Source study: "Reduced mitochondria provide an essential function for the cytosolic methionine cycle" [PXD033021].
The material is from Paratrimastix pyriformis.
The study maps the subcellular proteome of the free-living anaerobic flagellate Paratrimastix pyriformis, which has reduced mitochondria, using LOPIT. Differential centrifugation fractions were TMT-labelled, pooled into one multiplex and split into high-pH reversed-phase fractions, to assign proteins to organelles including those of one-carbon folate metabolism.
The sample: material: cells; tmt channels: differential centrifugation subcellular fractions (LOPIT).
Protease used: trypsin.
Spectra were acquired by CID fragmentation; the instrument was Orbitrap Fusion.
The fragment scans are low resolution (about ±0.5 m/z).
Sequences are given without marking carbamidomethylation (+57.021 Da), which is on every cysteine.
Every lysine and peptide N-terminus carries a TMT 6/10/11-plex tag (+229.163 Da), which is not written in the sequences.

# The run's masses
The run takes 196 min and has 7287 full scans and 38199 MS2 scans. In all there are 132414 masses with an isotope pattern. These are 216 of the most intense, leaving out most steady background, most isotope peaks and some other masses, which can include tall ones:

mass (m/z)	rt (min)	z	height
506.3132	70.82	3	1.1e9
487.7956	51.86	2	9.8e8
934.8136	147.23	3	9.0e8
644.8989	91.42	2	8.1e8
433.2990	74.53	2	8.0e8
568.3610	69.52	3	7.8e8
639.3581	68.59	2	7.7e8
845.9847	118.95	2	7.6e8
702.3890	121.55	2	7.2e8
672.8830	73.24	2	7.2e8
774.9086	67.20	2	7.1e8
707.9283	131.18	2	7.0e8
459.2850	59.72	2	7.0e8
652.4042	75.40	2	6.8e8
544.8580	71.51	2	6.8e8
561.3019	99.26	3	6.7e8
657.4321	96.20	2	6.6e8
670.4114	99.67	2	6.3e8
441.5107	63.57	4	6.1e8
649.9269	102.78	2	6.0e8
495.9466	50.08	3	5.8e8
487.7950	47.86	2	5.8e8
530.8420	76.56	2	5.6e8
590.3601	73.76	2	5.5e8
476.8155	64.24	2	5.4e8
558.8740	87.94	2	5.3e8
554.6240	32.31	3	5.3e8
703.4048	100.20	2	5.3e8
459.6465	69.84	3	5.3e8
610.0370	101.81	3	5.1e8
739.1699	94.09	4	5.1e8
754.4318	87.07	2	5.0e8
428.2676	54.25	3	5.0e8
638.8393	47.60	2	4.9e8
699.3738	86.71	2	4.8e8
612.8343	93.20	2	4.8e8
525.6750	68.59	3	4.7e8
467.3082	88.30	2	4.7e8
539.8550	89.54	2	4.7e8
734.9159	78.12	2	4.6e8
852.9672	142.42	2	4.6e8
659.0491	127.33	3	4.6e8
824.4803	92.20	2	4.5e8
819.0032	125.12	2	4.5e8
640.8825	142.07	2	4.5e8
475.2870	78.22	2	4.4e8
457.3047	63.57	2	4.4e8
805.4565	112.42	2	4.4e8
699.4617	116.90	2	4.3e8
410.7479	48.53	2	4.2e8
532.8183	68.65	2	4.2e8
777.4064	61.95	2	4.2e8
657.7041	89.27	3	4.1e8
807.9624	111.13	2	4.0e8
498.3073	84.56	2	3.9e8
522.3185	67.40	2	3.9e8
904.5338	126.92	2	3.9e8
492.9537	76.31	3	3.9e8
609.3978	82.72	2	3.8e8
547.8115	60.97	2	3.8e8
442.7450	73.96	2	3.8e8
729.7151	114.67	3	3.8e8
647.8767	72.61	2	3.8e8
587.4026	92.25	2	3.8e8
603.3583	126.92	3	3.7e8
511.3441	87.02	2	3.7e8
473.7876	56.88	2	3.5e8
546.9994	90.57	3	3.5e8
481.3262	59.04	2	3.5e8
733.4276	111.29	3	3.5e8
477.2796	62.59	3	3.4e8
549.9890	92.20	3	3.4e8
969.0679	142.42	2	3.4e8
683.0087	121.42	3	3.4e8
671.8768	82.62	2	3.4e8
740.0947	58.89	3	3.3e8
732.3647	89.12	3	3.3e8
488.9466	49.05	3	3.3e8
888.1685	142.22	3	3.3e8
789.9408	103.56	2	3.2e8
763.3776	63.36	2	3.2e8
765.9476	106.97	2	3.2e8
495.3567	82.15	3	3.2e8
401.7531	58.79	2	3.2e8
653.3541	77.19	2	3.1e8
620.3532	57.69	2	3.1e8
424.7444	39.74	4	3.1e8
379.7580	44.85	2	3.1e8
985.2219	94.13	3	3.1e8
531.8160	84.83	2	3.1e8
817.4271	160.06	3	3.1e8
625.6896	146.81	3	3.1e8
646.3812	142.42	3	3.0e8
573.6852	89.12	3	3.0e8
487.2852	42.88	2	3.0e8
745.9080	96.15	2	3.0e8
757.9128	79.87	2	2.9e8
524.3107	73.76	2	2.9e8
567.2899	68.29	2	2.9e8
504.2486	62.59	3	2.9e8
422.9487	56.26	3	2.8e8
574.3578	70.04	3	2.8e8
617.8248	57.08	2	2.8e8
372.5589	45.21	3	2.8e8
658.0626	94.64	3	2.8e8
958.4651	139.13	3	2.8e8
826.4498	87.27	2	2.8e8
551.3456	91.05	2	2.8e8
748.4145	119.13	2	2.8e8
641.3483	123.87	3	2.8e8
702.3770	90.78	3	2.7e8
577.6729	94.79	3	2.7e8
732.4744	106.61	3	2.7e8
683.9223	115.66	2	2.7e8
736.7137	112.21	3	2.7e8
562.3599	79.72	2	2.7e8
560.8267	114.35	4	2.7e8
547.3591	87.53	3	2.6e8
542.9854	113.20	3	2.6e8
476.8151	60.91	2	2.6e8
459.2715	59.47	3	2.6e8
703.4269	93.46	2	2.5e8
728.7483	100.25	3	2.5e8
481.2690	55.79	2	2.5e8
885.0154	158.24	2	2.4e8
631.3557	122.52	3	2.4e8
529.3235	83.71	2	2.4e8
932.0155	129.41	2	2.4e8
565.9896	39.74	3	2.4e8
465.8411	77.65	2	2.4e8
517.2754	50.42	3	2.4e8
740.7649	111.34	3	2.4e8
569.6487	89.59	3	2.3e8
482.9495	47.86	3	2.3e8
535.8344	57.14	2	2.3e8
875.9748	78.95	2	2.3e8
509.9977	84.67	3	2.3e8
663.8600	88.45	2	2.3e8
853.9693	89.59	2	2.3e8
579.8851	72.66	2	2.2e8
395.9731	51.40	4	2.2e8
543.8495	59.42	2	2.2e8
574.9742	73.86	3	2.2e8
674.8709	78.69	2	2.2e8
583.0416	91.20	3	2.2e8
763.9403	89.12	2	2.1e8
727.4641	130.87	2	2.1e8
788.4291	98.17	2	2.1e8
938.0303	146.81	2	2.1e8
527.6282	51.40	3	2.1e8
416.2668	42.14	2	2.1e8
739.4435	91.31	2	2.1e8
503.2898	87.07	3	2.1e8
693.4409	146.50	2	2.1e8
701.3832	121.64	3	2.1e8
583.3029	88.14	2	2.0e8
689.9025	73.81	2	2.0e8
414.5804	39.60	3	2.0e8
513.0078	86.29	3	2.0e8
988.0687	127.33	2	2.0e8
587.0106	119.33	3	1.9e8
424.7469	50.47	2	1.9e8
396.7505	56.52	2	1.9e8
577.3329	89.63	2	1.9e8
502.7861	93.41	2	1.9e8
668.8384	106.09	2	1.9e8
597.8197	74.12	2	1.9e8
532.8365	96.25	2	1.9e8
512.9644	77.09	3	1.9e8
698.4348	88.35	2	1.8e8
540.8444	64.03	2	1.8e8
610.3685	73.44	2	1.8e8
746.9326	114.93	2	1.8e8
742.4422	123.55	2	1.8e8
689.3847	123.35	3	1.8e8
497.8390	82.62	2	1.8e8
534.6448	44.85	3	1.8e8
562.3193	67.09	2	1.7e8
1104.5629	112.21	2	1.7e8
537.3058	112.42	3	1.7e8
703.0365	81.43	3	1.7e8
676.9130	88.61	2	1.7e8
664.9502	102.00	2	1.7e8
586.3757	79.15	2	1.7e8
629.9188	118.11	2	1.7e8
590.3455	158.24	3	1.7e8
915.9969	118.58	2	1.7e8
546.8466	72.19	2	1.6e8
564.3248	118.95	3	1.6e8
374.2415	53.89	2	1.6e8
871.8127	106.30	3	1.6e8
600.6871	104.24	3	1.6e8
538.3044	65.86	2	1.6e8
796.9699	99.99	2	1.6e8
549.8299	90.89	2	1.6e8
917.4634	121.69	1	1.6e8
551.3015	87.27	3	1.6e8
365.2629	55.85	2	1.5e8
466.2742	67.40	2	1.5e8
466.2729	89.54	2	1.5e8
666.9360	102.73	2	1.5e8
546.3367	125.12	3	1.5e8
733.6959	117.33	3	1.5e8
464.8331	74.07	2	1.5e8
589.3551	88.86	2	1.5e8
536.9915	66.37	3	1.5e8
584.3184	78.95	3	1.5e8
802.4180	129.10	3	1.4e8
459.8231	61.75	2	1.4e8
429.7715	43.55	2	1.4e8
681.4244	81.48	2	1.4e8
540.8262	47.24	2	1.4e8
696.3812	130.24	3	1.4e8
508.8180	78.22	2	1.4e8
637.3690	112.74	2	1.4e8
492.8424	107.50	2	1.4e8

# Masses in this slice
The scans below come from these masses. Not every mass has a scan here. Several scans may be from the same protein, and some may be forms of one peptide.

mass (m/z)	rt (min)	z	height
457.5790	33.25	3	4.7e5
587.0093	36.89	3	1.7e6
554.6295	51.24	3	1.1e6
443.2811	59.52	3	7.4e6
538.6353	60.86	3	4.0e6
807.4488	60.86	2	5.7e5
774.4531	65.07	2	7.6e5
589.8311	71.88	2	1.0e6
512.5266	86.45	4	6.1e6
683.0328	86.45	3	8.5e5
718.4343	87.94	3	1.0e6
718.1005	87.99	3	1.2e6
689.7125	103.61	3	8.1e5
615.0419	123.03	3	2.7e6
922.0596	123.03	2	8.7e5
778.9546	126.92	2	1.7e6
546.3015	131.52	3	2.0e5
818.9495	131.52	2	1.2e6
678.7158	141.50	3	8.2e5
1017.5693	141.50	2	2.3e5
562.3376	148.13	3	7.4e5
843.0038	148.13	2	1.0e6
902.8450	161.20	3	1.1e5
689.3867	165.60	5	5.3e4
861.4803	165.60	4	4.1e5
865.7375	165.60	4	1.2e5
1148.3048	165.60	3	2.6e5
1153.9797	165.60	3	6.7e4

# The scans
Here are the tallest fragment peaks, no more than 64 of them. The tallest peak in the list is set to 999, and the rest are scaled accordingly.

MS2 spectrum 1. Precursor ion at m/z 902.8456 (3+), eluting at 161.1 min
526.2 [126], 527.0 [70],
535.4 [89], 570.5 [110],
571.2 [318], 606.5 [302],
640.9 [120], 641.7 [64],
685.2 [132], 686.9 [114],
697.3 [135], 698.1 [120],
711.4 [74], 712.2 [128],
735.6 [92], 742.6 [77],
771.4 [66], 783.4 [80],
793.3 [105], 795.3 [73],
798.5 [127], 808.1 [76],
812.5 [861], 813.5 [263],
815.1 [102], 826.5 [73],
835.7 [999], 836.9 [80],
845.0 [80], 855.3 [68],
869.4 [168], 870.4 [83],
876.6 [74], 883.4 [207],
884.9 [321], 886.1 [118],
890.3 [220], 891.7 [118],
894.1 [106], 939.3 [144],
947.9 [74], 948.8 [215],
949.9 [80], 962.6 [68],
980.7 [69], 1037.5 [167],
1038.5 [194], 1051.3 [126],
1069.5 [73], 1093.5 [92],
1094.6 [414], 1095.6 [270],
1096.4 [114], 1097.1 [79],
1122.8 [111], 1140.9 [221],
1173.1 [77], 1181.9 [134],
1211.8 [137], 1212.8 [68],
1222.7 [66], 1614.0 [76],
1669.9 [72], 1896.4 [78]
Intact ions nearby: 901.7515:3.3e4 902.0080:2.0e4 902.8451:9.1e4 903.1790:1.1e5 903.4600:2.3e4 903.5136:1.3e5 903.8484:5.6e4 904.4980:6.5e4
Possible identities:
- ATGILLASLAACLQGPGAPQAEVLR	0.90
From: Uncharacterized protein (PAPYR_289, A0ABQ8UVY1)
Peaks accounted for:
- 535.4: b9^2+
- 571.2: b10^2+
- 606.5: b11^2+
- 685.2: b5
- 686.9: b12^2+
- 697.3: y6-18
- 795.3: y7-17
- 798.5: b6
- 812.5: y7
- 813.5: y7 M+1
- 826.5: b15-18^2+
- 835.7: b15^2+
- 869.4: b7
- 870.4: b7 M+1
- 883.4: y8
- 947.9: b18^2+
- 1037.5: y10
- 1069.5: b9
- 1094.6: y11
- 1095.6: y11 M+1
- 1140.9: b10
- 1211.8: b11
- 1212.8: b11 M+1
- 1222.7: y12
- 1669.9: b15

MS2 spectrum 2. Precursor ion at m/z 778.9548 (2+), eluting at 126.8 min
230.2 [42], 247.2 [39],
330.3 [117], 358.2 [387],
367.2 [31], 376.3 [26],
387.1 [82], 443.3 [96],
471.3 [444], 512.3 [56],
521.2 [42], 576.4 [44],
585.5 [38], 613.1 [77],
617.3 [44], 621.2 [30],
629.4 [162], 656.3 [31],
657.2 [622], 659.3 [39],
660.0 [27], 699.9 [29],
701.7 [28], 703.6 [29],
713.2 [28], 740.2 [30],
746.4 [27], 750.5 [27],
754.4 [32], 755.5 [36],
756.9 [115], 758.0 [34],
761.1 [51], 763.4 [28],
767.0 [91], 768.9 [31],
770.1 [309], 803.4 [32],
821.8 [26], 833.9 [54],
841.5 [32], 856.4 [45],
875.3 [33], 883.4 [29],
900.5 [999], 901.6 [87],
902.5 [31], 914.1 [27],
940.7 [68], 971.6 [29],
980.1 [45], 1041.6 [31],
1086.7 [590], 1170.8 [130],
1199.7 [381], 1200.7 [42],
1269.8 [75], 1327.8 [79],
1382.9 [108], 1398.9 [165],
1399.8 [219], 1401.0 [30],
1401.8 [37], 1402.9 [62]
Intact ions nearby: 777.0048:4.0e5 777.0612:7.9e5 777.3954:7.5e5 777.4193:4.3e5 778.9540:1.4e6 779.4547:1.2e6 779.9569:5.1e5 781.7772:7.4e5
Possible identities:
- QLWPSVTEVLR	0.99
From: Uncharacterized protein (PAPYR_5281, A0ABQ8UHT9)
Peaks accounted for:
- 330.3: a1
- 358.2: b1
- 387.1: y3
- 443.3: a2
- 471.3: b2
- 617.3: y5
- 629.4: a3
- 657.2: b3
- 754.4: b4
- 770.1: prec-18^2+
- 803.4: y7
- 841.5: b5
- 900.5: y8
- 901.6: y8 M+1
- 940.7: b6
- 1041.6: b7
- 1086.7: y9
- 1170.8: b8
- 1199.7: y10
- 1200.7: y10 M+1
- 1269.8: b9
- 1382.9: b10

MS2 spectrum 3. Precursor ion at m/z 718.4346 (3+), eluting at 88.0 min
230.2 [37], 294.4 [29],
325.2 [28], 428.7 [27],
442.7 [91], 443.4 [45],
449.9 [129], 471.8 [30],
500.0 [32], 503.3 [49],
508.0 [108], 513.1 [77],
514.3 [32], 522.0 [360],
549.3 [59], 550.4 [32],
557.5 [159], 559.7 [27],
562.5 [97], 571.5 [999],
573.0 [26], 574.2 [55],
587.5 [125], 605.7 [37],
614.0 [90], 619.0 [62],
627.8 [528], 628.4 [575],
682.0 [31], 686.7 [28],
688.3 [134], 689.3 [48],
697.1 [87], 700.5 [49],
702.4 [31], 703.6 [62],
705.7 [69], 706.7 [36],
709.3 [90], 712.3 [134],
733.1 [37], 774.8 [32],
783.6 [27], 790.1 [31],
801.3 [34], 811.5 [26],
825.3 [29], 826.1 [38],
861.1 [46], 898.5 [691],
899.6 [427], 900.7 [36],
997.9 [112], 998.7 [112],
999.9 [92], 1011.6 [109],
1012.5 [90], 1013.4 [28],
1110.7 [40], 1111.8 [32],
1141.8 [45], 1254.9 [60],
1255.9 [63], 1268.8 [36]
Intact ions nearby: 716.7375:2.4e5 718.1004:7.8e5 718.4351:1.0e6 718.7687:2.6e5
Possible identities:
- KPAEGTVLPLNAAASVR via the M+1 peak	0.99
From: Flagellar outer dynein arm-docking complex protein 1 (PAPYR_311, A0ABQ8UVE0)
Peaks accounted for:
- 294.4: b1^2+
- 442.7: b4^2+
- 449.9: y9^2+
- 503.3: y5
- 522.0: b6^2+
- 562.5: b7-18^2+
- 571.5: b7^2+
- 574.2: y6
- 587.5: b1
- 627.8: b8^2+
- 688.3: y7
- 689.3: y7 M+1
- 712.3: prec-18^3+
- 733.1: b10^2+
- 790.1: b11^2+
- 861.1: b13^2+
- 898.5: y9
- 899.6: y9 M+1
- 1011.6: y10
- 1110.7: y11
- 1111.8: y11 M+1
- 1141.8: b7
- 1254.9: b8
- 1268.8: y13

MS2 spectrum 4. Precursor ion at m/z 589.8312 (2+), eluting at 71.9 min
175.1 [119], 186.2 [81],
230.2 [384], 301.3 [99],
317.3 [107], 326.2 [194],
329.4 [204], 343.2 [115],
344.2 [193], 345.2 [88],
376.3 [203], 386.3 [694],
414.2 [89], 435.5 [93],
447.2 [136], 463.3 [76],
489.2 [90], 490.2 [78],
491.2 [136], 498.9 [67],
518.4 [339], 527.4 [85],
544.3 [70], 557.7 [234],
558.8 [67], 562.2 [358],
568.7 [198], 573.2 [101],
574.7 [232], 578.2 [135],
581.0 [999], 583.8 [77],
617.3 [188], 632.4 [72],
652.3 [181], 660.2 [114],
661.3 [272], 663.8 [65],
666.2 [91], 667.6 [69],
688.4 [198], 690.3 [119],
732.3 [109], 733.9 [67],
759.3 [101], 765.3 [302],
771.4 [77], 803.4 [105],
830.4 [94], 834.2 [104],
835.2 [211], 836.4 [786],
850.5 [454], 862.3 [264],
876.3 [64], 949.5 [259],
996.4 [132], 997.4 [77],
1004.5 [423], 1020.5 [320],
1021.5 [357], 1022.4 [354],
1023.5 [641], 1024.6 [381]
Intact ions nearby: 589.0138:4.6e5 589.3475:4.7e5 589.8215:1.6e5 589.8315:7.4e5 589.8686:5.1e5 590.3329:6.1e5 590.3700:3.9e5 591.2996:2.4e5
Possible identities:
- VCYLAPAR	0.99
From: Cilia- and flagella-associated protein 61 (PAPYR_197, A0ABQ8UVQ4)
Peaks accounted for:
- 175.1: y1
- 301.3: a1
- 326.2: y3-17
- 329.4: b1
- 343.2: y3
- 414.2: y4
- 489.2: b2
- 527.4: y5
- 581.0: prec-18^2+
- 652.3: b3
- 690.3: y6
- 765.3: b4
- 836.4: b5
- 850.5: y7
- 1004.5: b7

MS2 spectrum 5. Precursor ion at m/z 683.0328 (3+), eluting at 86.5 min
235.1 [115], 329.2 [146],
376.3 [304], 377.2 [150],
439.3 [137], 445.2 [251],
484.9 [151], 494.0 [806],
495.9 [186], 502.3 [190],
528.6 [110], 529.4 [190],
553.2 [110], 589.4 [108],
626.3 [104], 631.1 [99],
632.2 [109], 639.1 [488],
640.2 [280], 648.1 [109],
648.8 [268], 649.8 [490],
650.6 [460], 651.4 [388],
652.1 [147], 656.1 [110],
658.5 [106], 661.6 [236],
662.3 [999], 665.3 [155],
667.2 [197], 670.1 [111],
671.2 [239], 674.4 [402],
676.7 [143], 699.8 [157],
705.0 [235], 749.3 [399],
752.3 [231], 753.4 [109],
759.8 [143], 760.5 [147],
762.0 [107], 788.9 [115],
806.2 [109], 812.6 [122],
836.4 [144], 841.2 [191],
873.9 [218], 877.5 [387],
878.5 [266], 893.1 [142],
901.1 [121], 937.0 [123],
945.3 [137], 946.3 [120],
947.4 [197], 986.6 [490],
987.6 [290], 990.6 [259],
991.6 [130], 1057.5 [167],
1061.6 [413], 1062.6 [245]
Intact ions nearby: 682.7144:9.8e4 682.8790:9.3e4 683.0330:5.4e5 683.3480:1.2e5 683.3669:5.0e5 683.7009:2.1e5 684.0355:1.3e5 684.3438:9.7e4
Possible identities:
- AWFDGAIAPHLHQAGAR	0.99
From: Uncharacterized protein (PAPYR_289, A0ABQ8UVY1)
Peaks accounted for:
- 445.2: y8^2+
- 494.0: y9^2+
- 502.3: y5
- 529.4: y10^2+
- 649.8: y13^2+
- 705.0: b11^2+
- 749.3: b4
- 752.3: y7
- 753.4: y7 M+1
- 873.9: y16^2+
- 877.5: b6
- 878.5: b6 M+1
- 937.0: b16^2+
- 986.6: y9
- 987.6: y9 M+1
- 990.6: b7
- 991.6: b7 M+1
- 1057.5: y10
- 1061.6: b8
- 1062.6: b8 M+1

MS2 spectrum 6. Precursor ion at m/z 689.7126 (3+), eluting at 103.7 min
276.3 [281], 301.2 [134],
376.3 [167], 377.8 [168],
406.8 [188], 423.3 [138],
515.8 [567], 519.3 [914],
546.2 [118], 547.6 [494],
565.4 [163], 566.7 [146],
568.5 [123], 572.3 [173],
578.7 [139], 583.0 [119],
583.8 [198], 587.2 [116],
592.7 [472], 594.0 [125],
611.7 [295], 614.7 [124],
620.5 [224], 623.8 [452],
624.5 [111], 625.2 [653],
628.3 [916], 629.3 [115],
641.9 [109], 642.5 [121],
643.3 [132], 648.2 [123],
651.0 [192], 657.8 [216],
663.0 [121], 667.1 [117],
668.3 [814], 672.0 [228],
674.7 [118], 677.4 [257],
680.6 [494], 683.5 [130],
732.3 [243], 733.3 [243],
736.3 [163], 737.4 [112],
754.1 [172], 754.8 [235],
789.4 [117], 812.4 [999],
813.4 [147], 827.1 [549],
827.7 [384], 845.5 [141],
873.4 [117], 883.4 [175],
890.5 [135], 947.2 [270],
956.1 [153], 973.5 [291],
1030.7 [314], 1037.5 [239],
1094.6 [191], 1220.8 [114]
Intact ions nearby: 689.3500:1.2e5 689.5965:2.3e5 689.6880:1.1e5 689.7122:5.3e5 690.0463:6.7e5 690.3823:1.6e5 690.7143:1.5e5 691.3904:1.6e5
Relative to scan 1, the neutral mass is about 639.40 Da lighter. Shared peaks include that scan's y7, y8, y10 and y11. Moved by the same mass, divided by the ion's charge: scan 1's b11 to 572.3 (b4 here), b15 to 1030.7 (b8 here), b15^2+ to 515.8 (b8^2+ here), b18^2+ to 628.3 (b11^2+ here).
Possible identities:
- SLAACLQGPGAPQAEVLR	0.90
From: Uncharacterized protein (PAPYR_289, A0ABQ8UVY1)
Peaks accounted for:
- 406.8: y7^2+
- 515.8: b8^2+
- 519.3: y10^2+
- 547.6: y11^2+
- 572.3: b4
- 583.8: b10-18^2+
- 587.2: y5
- 592.7: b10^2+
- 611.7: y12^2+
- 628.3: b11^2+
- 668.3: y13^2+
- 732.3: b5
- 812.4: y7
- 813.4: y7 M+1
- 845.5: b6
- 883.4: y8
- 890.5: b16^2+
- 947.2: b17^2+
- 973.5: b7
- 1030.7: b8
- 1037.5: y10
- 1094.6: y11

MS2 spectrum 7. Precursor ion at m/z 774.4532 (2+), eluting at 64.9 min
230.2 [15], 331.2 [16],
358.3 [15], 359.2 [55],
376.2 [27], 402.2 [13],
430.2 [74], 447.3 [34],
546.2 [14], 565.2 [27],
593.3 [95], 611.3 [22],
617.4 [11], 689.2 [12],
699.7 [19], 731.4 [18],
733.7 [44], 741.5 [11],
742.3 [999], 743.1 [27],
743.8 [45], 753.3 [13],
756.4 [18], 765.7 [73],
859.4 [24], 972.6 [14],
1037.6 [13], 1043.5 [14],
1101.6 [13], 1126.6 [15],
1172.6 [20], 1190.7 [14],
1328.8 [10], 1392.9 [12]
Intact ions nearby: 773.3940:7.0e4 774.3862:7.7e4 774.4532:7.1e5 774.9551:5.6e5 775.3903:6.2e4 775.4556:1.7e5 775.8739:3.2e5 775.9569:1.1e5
Possible identities:
- QM[Oxidation]AIQNAVAK	0.99
From: DUF541 domain-containing protein (PAPYR_2589, A0ABQ8UTR7)
Peaks accounted for:
- 359.2: y1-17
- 376.2: y1
- 447.3: y2
- 617.4: y4
- 859.4: y6

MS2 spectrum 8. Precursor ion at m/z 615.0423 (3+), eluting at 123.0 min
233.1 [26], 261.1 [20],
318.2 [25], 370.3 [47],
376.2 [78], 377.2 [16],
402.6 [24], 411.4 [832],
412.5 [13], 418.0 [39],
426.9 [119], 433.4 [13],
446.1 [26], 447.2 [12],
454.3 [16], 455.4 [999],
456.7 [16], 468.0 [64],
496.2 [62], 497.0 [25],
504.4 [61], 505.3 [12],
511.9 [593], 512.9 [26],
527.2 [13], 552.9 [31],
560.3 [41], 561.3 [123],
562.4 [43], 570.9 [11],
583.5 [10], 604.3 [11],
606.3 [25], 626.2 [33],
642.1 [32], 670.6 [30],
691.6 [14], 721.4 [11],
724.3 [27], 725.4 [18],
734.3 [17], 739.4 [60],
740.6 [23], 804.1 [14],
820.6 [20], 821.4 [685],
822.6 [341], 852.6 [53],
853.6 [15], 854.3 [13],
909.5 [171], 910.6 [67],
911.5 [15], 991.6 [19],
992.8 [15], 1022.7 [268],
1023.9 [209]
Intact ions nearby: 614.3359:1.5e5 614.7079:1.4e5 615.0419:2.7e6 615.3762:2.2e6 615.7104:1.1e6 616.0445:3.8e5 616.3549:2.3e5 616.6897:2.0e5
Possible identities:
- APEVILGLPYGQK	0.99
From: Serine/threonine-protein kinase ppk5 (PAPYR_9378, A0ABQ8U8J0)
Peaks accounted for:
- 376.2: y1
- 377.2: y1 M+1
- 411.4: y5^2+
- 426.9: b6^2+
- 455.4: b7^2+
- 468.0: y6^2+
- 496.2: y7^2+
- 504.4: y2
- 505.3: y2 M+1
- 511.9: b8^2+
- 552.9: y8^2+
- 560.3: b9^2+
- 561.3: y3
- 562.4: y3 M+1
- 626.2: b4
- 642.1: b10^2+
- 724.3: y4
- 739.4: b5
- 821.4: y5
- 822.6: y5 M+1
- 852.6: b6
- 853.6: b6 M+1
- 909.5: b7
- 910.6: b7 M+1
- 991.6: y7
- 1022.7: b8
- 1023.9: b8 M+1

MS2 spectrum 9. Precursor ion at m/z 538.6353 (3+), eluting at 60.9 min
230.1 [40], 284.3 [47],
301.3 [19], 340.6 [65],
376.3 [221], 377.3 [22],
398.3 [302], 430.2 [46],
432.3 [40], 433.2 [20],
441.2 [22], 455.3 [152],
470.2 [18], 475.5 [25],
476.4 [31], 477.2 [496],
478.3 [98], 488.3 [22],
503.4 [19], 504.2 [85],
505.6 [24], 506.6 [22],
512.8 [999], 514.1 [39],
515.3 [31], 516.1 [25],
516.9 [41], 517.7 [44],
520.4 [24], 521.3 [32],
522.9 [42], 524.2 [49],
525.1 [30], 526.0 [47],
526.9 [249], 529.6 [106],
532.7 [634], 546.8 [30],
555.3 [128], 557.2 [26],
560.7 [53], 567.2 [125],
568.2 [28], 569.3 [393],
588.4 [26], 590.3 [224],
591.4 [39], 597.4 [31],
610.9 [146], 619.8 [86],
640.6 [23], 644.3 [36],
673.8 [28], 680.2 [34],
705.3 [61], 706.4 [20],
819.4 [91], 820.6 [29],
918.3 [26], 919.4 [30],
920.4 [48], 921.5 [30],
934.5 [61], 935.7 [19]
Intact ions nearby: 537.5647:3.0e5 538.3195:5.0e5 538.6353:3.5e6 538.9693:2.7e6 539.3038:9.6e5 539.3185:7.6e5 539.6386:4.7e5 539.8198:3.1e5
Possible identities:
- AEHLDNDLTK	0.99
From: DUF541 domain-containing protein (PAPYR_2589, A0ABQ8UTR7)
Peaks accounted for:
- 376.3: y1
- 377.3: y1 M+1
- 398.3: b5^2+
- 430.2: b2
- 455.3: b6^2+
- 477.2: y2
- 478.3: y2 M+1
- 512.8: b7^2+
- 524.2: y7^2+
- 532.7: prec-18^3+
- 567.2: b3
- 568.2: b3 M+1
- 569.3: b8^2+
- 590.3: y3
- 591.4: y3 M+1
- 610.9: b9-18^2+
- 619.8: b9^2+
- 819.4: y5
- 820.6: y5 M+1
- 934.5: y6

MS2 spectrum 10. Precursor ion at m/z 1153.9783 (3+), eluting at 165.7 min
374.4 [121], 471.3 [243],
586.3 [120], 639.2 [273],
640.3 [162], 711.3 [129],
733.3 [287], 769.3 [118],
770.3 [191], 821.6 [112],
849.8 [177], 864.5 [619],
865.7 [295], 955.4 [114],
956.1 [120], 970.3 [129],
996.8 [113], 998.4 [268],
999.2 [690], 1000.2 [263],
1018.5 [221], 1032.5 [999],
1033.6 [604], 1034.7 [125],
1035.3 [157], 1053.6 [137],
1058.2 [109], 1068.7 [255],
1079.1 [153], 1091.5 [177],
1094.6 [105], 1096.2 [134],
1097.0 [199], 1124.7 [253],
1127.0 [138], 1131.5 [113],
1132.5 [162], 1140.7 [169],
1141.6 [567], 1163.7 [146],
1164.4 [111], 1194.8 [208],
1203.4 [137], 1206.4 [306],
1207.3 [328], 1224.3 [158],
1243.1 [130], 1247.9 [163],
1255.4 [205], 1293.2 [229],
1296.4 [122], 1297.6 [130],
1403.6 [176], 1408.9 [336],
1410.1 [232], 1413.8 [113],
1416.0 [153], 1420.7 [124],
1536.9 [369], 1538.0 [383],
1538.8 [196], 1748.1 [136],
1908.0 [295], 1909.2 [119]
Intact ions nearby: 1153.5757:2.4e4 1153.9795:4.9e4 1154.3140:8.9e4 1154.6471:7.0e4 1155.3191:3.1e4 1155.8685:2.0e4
Possible identities:
- ATALIEGLPVTLGAPIYIQEM[Oxidation]PAPQPAPQAR via the M+1 peak	0.90
From: DUF541 domain-containing protein (PAPYR_2589, A0ABQ8UTR7)
Peaks accounted for:
- 374.4: y3 or a2
- 471.3: y4
- 586.3: b4
- 639.2: y6
- 864.5: y8
- 865.7: y8 M+1
- 1032.5: y10
- 1033.6: y10 M+1
- 1140.7: b20^2+
- 1194.8: b10
- 1408.9: b12
- 1410.1: b12 M+1
- 1536.9: b14
- 1538.0: b14 M+1

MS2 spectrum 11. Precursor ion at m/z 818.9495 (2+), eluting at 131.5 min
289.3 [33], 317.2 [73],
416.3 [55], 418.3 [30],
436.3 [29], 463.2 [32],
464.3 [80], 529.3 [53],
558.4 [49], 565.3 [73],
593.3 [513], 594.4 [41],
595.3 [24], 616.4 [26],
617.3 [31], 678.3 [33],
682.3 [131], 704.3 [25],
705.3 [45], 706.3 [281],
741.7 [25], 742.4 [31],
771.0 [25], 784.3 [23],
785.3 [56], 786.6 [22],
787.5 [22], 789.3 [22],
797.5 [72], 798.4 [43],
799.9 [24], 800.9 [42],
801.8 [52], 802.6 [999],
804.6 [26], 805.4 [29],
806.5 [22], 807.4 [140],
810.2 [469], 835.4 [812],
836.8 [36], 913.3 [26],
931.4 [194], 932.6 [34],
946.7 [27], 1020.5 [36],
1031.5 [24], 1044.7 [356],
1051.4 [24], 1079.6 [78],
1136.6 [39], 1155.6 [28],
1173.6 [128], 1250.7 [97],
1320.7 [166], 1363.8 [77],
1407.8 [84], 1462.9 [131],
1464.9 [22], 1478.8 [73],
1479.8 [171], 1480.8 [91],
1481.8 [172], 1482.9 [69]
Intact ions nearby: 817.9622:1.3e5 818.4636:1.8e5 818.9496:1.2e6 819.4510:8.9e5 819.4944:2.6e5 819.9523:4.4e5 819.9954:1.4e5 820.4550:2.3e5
Possible identities:
- SFELEPFGNLVR	0.99
From: Cilia- and flagella-associated protein 61 (PAPYR_197, A0ABQ8UVQ4)
Peaks accounted for:
- 289.3: a1
- 317.2: b1
- 436.3: a2
- 464.3: b2
- 558.4: y5
- 565.3: a3
- 593.3: b3
- 594.4: b3 M+1
- 706.3: b4
- 785.3: y7-17
- 802.6: y7
- 807.4: a5
- 810.2: prec-18^2+
- 835.4: b5
- 931.4: y8
- 932.6: b6
- 1044.7: y9
- 1079.6: b7
- 1136.6: b8
- 1155.6: y10-18
- 1173.6: y10
- 1250.7: b9
- 1320.7: y11
- 1363.8: b10
- 1462.9: b11

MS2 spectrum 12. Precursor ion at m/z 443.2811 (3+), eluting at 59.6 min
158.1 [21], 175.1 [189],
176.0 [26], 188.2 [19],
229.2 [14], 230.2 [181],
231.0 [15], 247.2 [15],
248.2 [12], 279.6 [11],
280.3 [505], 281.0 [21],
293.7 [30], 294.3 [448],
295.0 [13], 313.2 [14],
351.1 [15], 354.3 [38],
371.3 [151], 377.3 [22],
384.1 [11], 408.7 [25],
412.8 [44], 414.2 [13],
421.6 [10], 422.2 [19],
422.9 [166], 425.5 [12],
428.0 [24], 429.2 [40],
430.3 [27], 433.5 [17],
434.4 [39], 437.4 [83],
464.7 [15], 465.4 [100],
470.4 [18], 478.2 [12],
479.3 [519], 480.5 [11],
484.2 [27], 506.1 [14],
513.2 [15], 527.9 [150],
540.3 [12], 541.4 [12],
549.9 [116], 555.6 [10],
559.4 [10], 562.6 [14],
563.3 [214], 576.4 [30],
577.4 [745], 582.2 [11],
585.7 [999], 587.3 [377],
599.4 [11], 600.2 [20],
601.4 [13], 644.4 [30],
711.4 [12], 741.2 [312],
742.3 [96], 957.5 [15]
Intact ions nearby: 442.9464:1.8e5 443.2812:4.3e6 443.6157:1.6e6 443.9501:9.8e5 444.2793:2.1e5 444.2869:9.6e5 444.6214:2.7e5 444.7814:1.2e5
Possible identities:
- KPCLPVR	0.99
From: Uncharacterized protein (PAPYR_289, A0ABQ8UVY1)
Peaks accounted for:
- 158.1: y1-17
- 175.1: y1
- 294.3: b1^2+
- 354.3: y3-17
- 371.3: y3 or y6^2+
- 422.9: b3^2+
- 437.4: prec-18^3+
- 479.3: b4^2+
- 484.2: y4
- 527.9: b5^2+
- 577.4: b6^2+
- 587.3: b1
- 644.4: y5
- 741.2: y6
- 742.3: y6 M+1

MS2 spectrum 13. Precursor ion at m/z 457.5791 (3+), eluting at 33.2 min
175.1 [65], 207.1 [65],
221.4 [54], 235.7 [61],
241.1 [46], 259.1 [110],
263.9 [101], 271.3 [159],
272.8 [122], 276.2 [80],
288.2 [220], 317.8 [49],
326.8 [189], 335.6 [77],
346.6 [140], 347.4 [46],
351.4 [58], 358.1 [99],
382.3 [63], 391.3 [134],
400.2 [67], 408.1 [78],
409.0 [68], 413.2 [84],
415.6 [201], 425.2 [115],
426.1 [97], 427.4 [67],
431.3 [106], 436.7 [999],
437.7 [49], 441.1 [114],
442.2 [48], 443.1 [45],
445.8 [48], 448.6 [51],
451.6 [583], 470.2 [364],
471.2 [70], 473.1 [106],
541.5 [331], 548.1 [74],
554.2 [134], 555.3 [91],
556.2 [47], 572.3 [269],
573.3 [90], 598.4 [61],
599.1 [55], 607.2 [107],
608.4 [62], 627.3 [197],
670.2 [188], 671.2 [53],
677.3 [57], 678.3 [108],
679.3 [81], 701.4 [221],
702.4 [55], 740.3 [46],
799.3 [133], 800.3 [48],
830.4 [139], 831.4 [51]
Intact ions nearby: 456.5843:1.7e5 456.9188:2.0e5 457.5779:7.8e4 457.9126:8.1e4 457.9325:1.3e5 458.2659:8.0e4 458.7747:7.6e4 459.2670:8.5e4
Possible identities:
- QTIEEAGHTR	0.99
From: Serine/threonine-protein kinase ppk5 (PAPYR_9378, A0ABQ8U8J0)
Peaks accounted for:
- 175.1: y1
- 207.1: y3^2+
- 259.1: y2-17
- 271.3: y5^2+
- 276.2: y2
- 335.6: y6^2+
- 358.1: b1
- 400.2: y7^2+
- 413.2: y3
- 415.6: b5^2+
- 431.3: a2
- 470.2: y4
- 471.2: y4 M+1
- 572.3: b3
- 573.3: b3 M+1
- 670.2: y6
- 671.2: y6 M+1
- 701.4: b4
- 702.4: b4 M+1
- 799.3: y7
- 800.3: y7 M+1
- 830.4: b5
- 831.4: b5 M+1

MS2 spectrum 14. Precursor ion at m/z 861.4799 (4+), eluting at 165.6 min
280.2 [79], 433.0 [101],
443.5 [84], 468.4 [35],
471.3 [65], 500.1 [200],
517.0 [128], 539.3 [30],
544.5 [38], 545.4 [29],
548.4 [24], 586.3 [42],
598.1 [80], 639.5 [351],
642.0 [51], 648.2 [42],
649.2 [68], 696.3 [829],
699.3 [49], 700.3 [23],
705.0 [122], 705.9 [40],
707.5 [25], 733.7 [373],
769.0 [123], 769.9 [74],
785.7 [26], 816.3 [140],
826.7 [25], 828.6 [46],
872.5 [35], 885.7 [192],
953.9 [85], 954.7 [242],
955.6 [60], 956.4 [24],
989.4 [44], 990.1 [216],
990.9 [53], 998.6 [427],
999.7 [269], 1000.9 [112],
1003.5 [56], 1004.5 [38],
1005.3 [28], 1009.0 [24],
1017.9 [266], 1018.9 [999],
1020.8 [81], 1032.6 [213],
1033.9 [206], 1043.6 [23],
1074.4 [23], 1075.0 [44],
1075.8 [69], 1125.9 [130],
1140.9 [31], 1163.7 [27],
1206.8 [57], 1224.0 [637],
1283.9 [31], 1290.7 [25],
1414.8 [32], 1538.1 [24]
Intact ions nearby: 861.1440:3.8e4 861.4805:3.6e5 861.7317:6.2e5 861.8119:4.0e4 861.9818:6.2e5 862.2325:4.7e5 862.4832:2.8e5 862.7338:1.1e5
Possible identities:
- ATALIEGLPVTLGAPIYIQEMPAPQPAPQAR	0.99
From: DUF541 domain-containing protein (PAPYR_2589, A0ABQ8UTR7)
Peaks accounted for:
- 433.0: y8^2+
- 443.5: b7^2+
- 468.4: y9^2+
- 471.3: y4
- 500.1: b8^2+
- 517.0: y10^2+
- 586.3: b4
- 598.1: b10^2+
- 639.5: y6
- 705.0: b12^2+
- 733.7: b13^2+
- 769.0: b14^2+
- 828.6: b6
- 885.7: b7
- 953.9: y17^2+
- 998.6: b8
- 999.7: b8 M+1
- 1017.9: y19^2+
- 1032.6: y10
- 1140.9: b20^2+
- 1163.7: y11

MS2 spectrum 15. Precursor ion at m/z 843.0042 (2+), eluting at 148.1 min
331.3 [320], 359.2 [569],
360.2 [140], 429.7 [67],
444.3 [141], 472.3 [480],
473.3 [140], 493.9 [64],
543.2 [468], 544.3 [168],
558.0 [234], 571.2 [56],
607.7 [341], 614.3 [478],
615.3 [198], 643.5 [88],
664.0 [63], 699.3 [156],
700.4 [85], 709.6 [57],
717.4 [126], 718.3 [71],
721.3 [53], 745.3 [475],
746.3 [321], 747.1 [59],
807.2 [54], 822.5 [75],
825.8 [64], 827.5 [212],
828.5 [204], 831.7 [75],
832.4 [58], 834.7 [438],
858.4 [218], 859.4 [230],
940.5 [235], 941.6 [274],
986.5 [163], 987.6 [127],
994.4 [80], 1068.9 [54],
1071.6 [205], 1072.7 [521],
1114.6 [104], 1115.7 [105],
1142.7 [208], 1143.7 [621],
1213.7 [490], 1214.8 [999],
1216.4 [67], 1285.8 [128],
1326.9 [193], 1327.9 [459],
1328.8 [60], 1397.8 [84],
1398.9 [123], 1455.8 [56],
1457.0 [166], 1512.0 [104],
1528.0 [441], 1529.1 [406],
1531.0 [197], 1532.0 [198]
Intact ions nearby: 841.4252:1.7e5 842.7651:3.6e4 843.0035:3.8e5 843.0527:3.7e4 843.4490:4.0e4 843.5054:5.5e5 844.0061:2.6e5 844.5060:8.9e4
Possible identities:
- EIAAMLQQVAILR	0.99
From: Uncharacterized protein (PAPYR_289, A0ABQ8UVY1)
Peaks accounted for:
- 331.3: a1
- 359.2: b1
- 360.2: b1 M+1
- 444.3: a2
- 472.3: y4 or b2
- 543.2: b3
- 544.3: b3 M+1
- 571.2: y5
- 607.7: y11^2+
- 614.3: b4
- 615.3: b4 M+1
- 664.0: y12^2+
- 699.3: y6
- 700.4: y6 M+1
- 717.4: a5
- 745.3: b5
- 827.5: y7
- 858.4: b6
- 940.5: y8
- 986.5: b7
- 987.6: b7 M+1
- 1071.6: y9
- 1114.6: b8
- 1142.7: y10
- 1213.7: y11
- 1326.9: y12
- 1397.8: b11

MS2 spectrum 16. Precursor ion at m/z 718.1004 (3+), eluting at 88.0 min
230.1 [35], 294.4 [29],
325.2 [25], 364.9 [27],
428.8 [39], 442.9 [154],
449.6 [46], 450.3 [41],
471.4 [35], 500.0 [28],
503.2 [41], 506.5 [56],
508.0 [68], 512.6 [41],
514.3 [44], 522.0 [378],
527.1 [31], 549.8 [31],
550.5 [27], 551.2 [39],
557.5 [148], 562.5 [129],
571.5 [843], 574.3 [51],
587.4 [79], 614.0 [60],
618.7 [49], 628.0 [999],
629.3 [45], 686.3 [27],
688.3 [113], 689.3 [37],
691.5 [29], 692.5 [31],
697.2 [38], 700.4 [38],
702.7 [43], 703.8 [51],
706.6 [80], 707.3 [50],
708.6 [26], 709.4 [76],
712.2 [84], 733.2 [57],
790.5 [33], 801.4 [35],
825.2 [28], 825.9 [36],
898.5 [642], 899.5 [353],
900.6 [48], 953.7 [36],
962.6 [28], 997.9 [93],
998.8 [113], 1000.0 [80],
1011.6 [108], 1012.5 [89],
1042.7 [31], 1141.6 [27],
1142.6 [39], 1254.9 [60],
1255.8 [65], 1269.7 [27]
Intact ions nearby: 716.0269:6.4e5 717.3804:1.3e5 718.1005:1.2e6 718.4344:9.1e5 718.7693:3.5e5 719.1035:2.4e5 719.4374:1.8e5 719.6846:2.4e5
Possible identities:
- KPAEGTVLPLNAAASVR	0.99
From: Flagellar outer dynein arm-docking complex protein 1 (PAPYR_311, A0ABQ8UVE0)
Peaks accounted for:
- 442.9: b4^2+
- 503.2: y5
- 506.5: y10^2+
- 522.0: b6^2+
- 562.5: b7-18^2+
- 571.5: b7^2+
- 574.3: y6
- 587.4: b1
- 628.0: b8^2+
- 688.3: y7
- 689.3: y7 M+1
- 712.2: prec-18^3+
- 801.4: y8
- 898.5: y9
- 899.5: y9 M+1
- 1011.6: y10
- 1012.5: y10 M+1
- 1042.7: b6

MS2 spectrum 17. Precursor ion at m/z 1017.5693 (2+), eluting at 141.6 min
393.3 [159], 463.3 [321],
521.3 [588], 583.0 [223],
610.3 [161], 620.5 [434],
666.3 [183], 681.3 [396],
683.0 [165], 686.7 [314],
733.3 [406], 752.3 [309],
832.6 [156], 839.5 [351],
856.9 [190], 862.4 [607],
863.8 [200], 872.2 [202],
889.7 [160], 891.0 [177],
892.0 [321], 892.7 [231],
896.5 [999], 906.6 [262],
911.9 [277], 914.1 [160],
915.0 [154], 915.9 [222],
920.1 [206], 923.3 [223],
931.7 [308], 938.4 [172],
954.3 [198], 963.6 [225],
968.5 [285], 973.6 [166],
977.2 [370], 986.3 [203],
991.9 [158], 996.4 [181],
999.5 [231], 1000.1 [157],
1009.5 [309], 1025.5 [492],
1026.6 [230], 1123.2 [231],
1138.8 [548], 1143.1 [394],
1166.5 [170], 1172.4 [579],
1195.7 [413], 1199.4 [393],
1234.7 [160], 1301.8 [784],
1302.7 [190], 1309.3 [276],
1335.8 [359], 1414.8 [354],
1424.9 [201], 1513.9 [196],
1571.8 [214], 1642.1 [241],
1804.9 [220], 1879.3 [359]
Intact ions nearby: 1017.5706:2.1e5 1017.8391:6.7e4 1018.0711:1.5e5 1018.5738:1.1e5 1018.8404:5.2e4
Possible identities:
- YQVIEYLGSAAFSK	0.99
From: Serine/threonine-protein kinase ppk5 (PAPYR_9378, A0ABQ8U8J0)
Peaks accounted for:
- 393.3: b1
- 463.3: y2
- 521.3: b2
- 610.3: y3
- 620.5: b3
- 681.3: y4
- 733.3: b4
- 752.3: y5
- 839.5: y6
- 862.4: b5
- 896.5: y7
- 1009.5: y8
- 1025.5: b6
- 1026.6: b6 M+1
- 1138.8: b7
- 1172.4: y9
- 1195.7: b8
- 1301.8: y10
- 1302.7: y10 M+1
- 1414.8: y11
- 1424.9: b11
- 1513.9: y12
- 1571.8: b12
- 1642.1: y13

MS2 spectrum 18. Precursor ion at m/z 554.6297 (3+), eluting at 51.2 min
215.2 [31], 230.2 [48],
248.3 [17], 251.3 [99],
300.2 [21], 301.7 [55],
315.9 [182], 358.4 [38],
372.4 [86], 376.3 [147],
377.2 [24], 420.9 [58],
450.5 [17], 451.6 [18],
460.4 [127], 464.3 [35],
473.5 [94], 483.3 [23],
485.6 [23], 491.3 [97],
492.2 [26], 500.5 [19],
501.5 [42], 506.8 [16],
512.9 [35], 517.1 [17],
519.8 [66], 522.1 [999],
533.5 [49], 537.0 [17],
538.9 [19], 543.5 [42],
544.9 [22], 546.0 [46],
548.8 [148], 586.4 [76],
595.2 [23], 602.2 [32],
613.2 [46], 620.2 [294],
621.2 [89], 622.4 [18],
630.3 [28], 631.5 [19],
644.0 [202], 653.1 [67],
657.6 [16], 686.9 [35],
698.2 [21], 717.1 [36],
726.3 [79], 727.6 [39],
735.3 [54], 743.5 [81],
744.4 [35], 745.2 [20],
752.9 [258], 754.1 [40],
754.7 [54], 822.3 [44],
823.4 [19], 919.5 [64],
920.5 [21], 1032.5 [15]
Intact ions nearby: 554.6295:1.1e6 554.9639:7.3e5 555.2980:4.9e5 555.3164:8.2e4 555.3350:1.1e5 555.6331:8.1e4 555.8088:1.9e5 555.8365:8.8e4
Possible identities:
- RDELPSDEDK	0.99
From: Uncharacterized protein (PAPYR_5281, A0ABQ8UHT9)
Peaks accounted for:
- 251.3: b2^2+
- 315.9: b3^2+
- 372.4: b4^2+
- 376.3: y1
- 377.2: y1 M+1
- 420.9: b5^2+
- 460.4: y6^2+
- 464.3: b6^2+
- 483.3: b2-18
- 491.3: y2
- 492.2: y2 M+1
- 522.1: b7^2+
- 548.8: prec-18^3+
- 586.4: b8^2+
- 613.2: b3-17
- 620.2: y3
- 621.2: y3 M+1
- 644.0: b9^2+
- 735.3: y4
- 743.5: b4
- 744.4: b4 M+1
- 919.5: y6
- 920.5: y6 M+1
- 1032.5: y7

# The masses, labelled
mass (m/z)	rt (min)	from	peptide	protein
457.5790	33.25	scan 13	QTIEEAGHTR	Serine/threonine-protein kinase ppk5 (A0ABQ8U8J0)
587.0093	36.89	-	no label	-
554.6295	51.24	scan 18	RDELPSDEDK	Uncharacterized protein (A0ABQ8UHT9)
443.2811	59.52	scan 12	KPCLPVR	Uncharacterized protein (A0ABQ8UVY1)
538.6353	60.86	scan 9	AEHLDNDLTK	DUF541 domain-containing protein (A0ABQ8UTR7)
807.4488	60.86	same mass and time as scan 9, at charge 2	AEHLDNDLTK	DUF541 domain-containing protein (A0ABQ8UTR7)
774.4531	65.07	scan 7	QM[Oxidation]AIQNAVAK	DUF541 domain-containing protein (A0ABQ8UTR7)
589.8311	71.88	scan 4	VCYLAPAR	Cilia- and flagella-associated protein 61 (A0ABQ8UVQ4)
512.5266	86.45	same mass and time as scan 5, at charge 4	AWFDGAIAPHLHQAGAR	Uncharacterized protein (A0ABQ8UVY1)
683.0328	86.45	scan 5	AWFDGAIAPHLHQAGAR	Uncharacterized protein (A0ABQ8UVY1)
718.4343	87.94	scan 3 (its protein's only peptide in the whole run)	KPAEGTVLPLNAAASVR via the M+1 peak	Flagellar outer dynein arm-docking complex protein 1 (A0ABQ8UVE0) (rests on one peptide)
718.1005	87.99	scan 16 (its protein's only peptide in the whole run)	KPAEGTVLPLNAAASVR	Flagellar outer dynein arm-docking complex protein 1 (A0ABQ8UVE0) (rests on one peptide)
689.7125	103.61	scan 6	SLAACLQGPGAPQAEVLR	Uncharacterized protein (A0ABQ8UVY1)
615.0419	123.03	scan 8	APEVILGLPYGQK	Serine/threonine-protein kinase ppk5 (A0ABQ8U8J0)
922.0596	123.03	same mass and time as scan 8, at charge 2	APEVILGLPYGQK	Serine/threonine-protein kinase ppk5 (A0ABQ8U8J0)
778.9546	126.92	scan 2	QLWPSVTEVLR	Uncharacterized protein (A0ABQ8UHT9)
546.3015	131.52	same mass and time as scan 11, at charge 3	SFELEPFGNLVR	Cilia- and flagella-associated protein 61 (A0ABQ8UVQ4)
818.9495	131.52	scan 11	SFELEPFGNLVR	Cilia- and flagella-associated protein 61 (A0ABQ8UVQ4)
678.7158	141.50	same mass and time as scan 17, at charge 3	YQVIEYLGSAAFSK	Serine/threonine-protein kinase ppk5 (A0ABQ8U8J0)
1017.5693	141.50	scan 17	YQVIEYLGSAAFSK	Serine/threonine-protein kinase ppk5 (A0ABQ8U8J0)
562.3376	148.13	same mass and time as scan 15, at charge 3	EIAAMLQQVAILR	Uncharacterized protein (A0ABQ8UVY1)
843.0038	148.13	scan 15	EIAAMLQQVAILR	Uncharacterized protein (A0ABQ8UVY1)
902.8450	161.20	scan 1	ATGILLASLAACLQGPGAPQAEVLR	Uncharacterized protein (A0ABQ8UVY1)
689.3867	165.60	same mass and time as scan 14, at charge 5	ATALIEGLPVTLGAPIYIQEMPAPQPAPQAR	DUF541 domain-containing protein (A0ABQ8UTR7)
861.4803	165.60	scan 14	ATALIEGLPVTLGAPIYIQEMPAPQPAPQAR	DUF541 domain-containing protein (A0ABQ8UTR7)
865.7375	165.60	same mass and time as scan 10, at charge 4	ATALIEGLPVTLGAPIYIQEM[Oxidation]PAPQPAPQAR via the M+1 peak	DUF541 domain-containing protein (A0ABQ8UTR7)
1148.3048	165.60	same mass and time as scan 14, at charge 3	ATALIEGLPVTLGAPIYIQEMPAPQPAPQAR	DUF541 domain-containing protein (A0ABQ8UTR7)
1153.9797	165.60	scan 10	ATALIEGLPVTLGAPIYIQEM[Oxidation]PAPQPAPQAR via the M+1 peak	DUF541 domain-containing protein (A0ABQ8UTR7)

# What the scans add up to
- Scans 1, 5, 6, 12 and 15: 5 peptides of Uncharacterized protein (PAPYR_289, A0ABQ8UVY1). These scans cover residues 467-491, 522-534, 559-565 and 678-694 of its 796 residues.
- Scans 2 and 18: 2 peptides of Uncharacterized protein (PAPYR_5281, A0ABQ8UHT9). These scans cover residues 4-14 and 21-30 of its 90 residues.
- Scans 4 and 11: 2 peptides of Cilia- and flagella-associated protein 61 (PAPYR_197, A0ABQ8UVQ4). These scans cover residues 139-146 and 240-251 of its 1141 residues.
- Scans 7, 9, 10 and 14: 3 peptides of DUF541 domain-containing protein (PAPYR_2589, A0ABQ8UTR7). These scans cover residues 39-48 and 156-196 of its 282 residues.
- Scans 8, 13 and 17: 3 peptides of Serine/threonine-protein kinase ppk5 (PAPYR_9378, A0ABQ8U8J0). These scans cover residues 316-325, 466-479 and 710-722 of its 865 residues.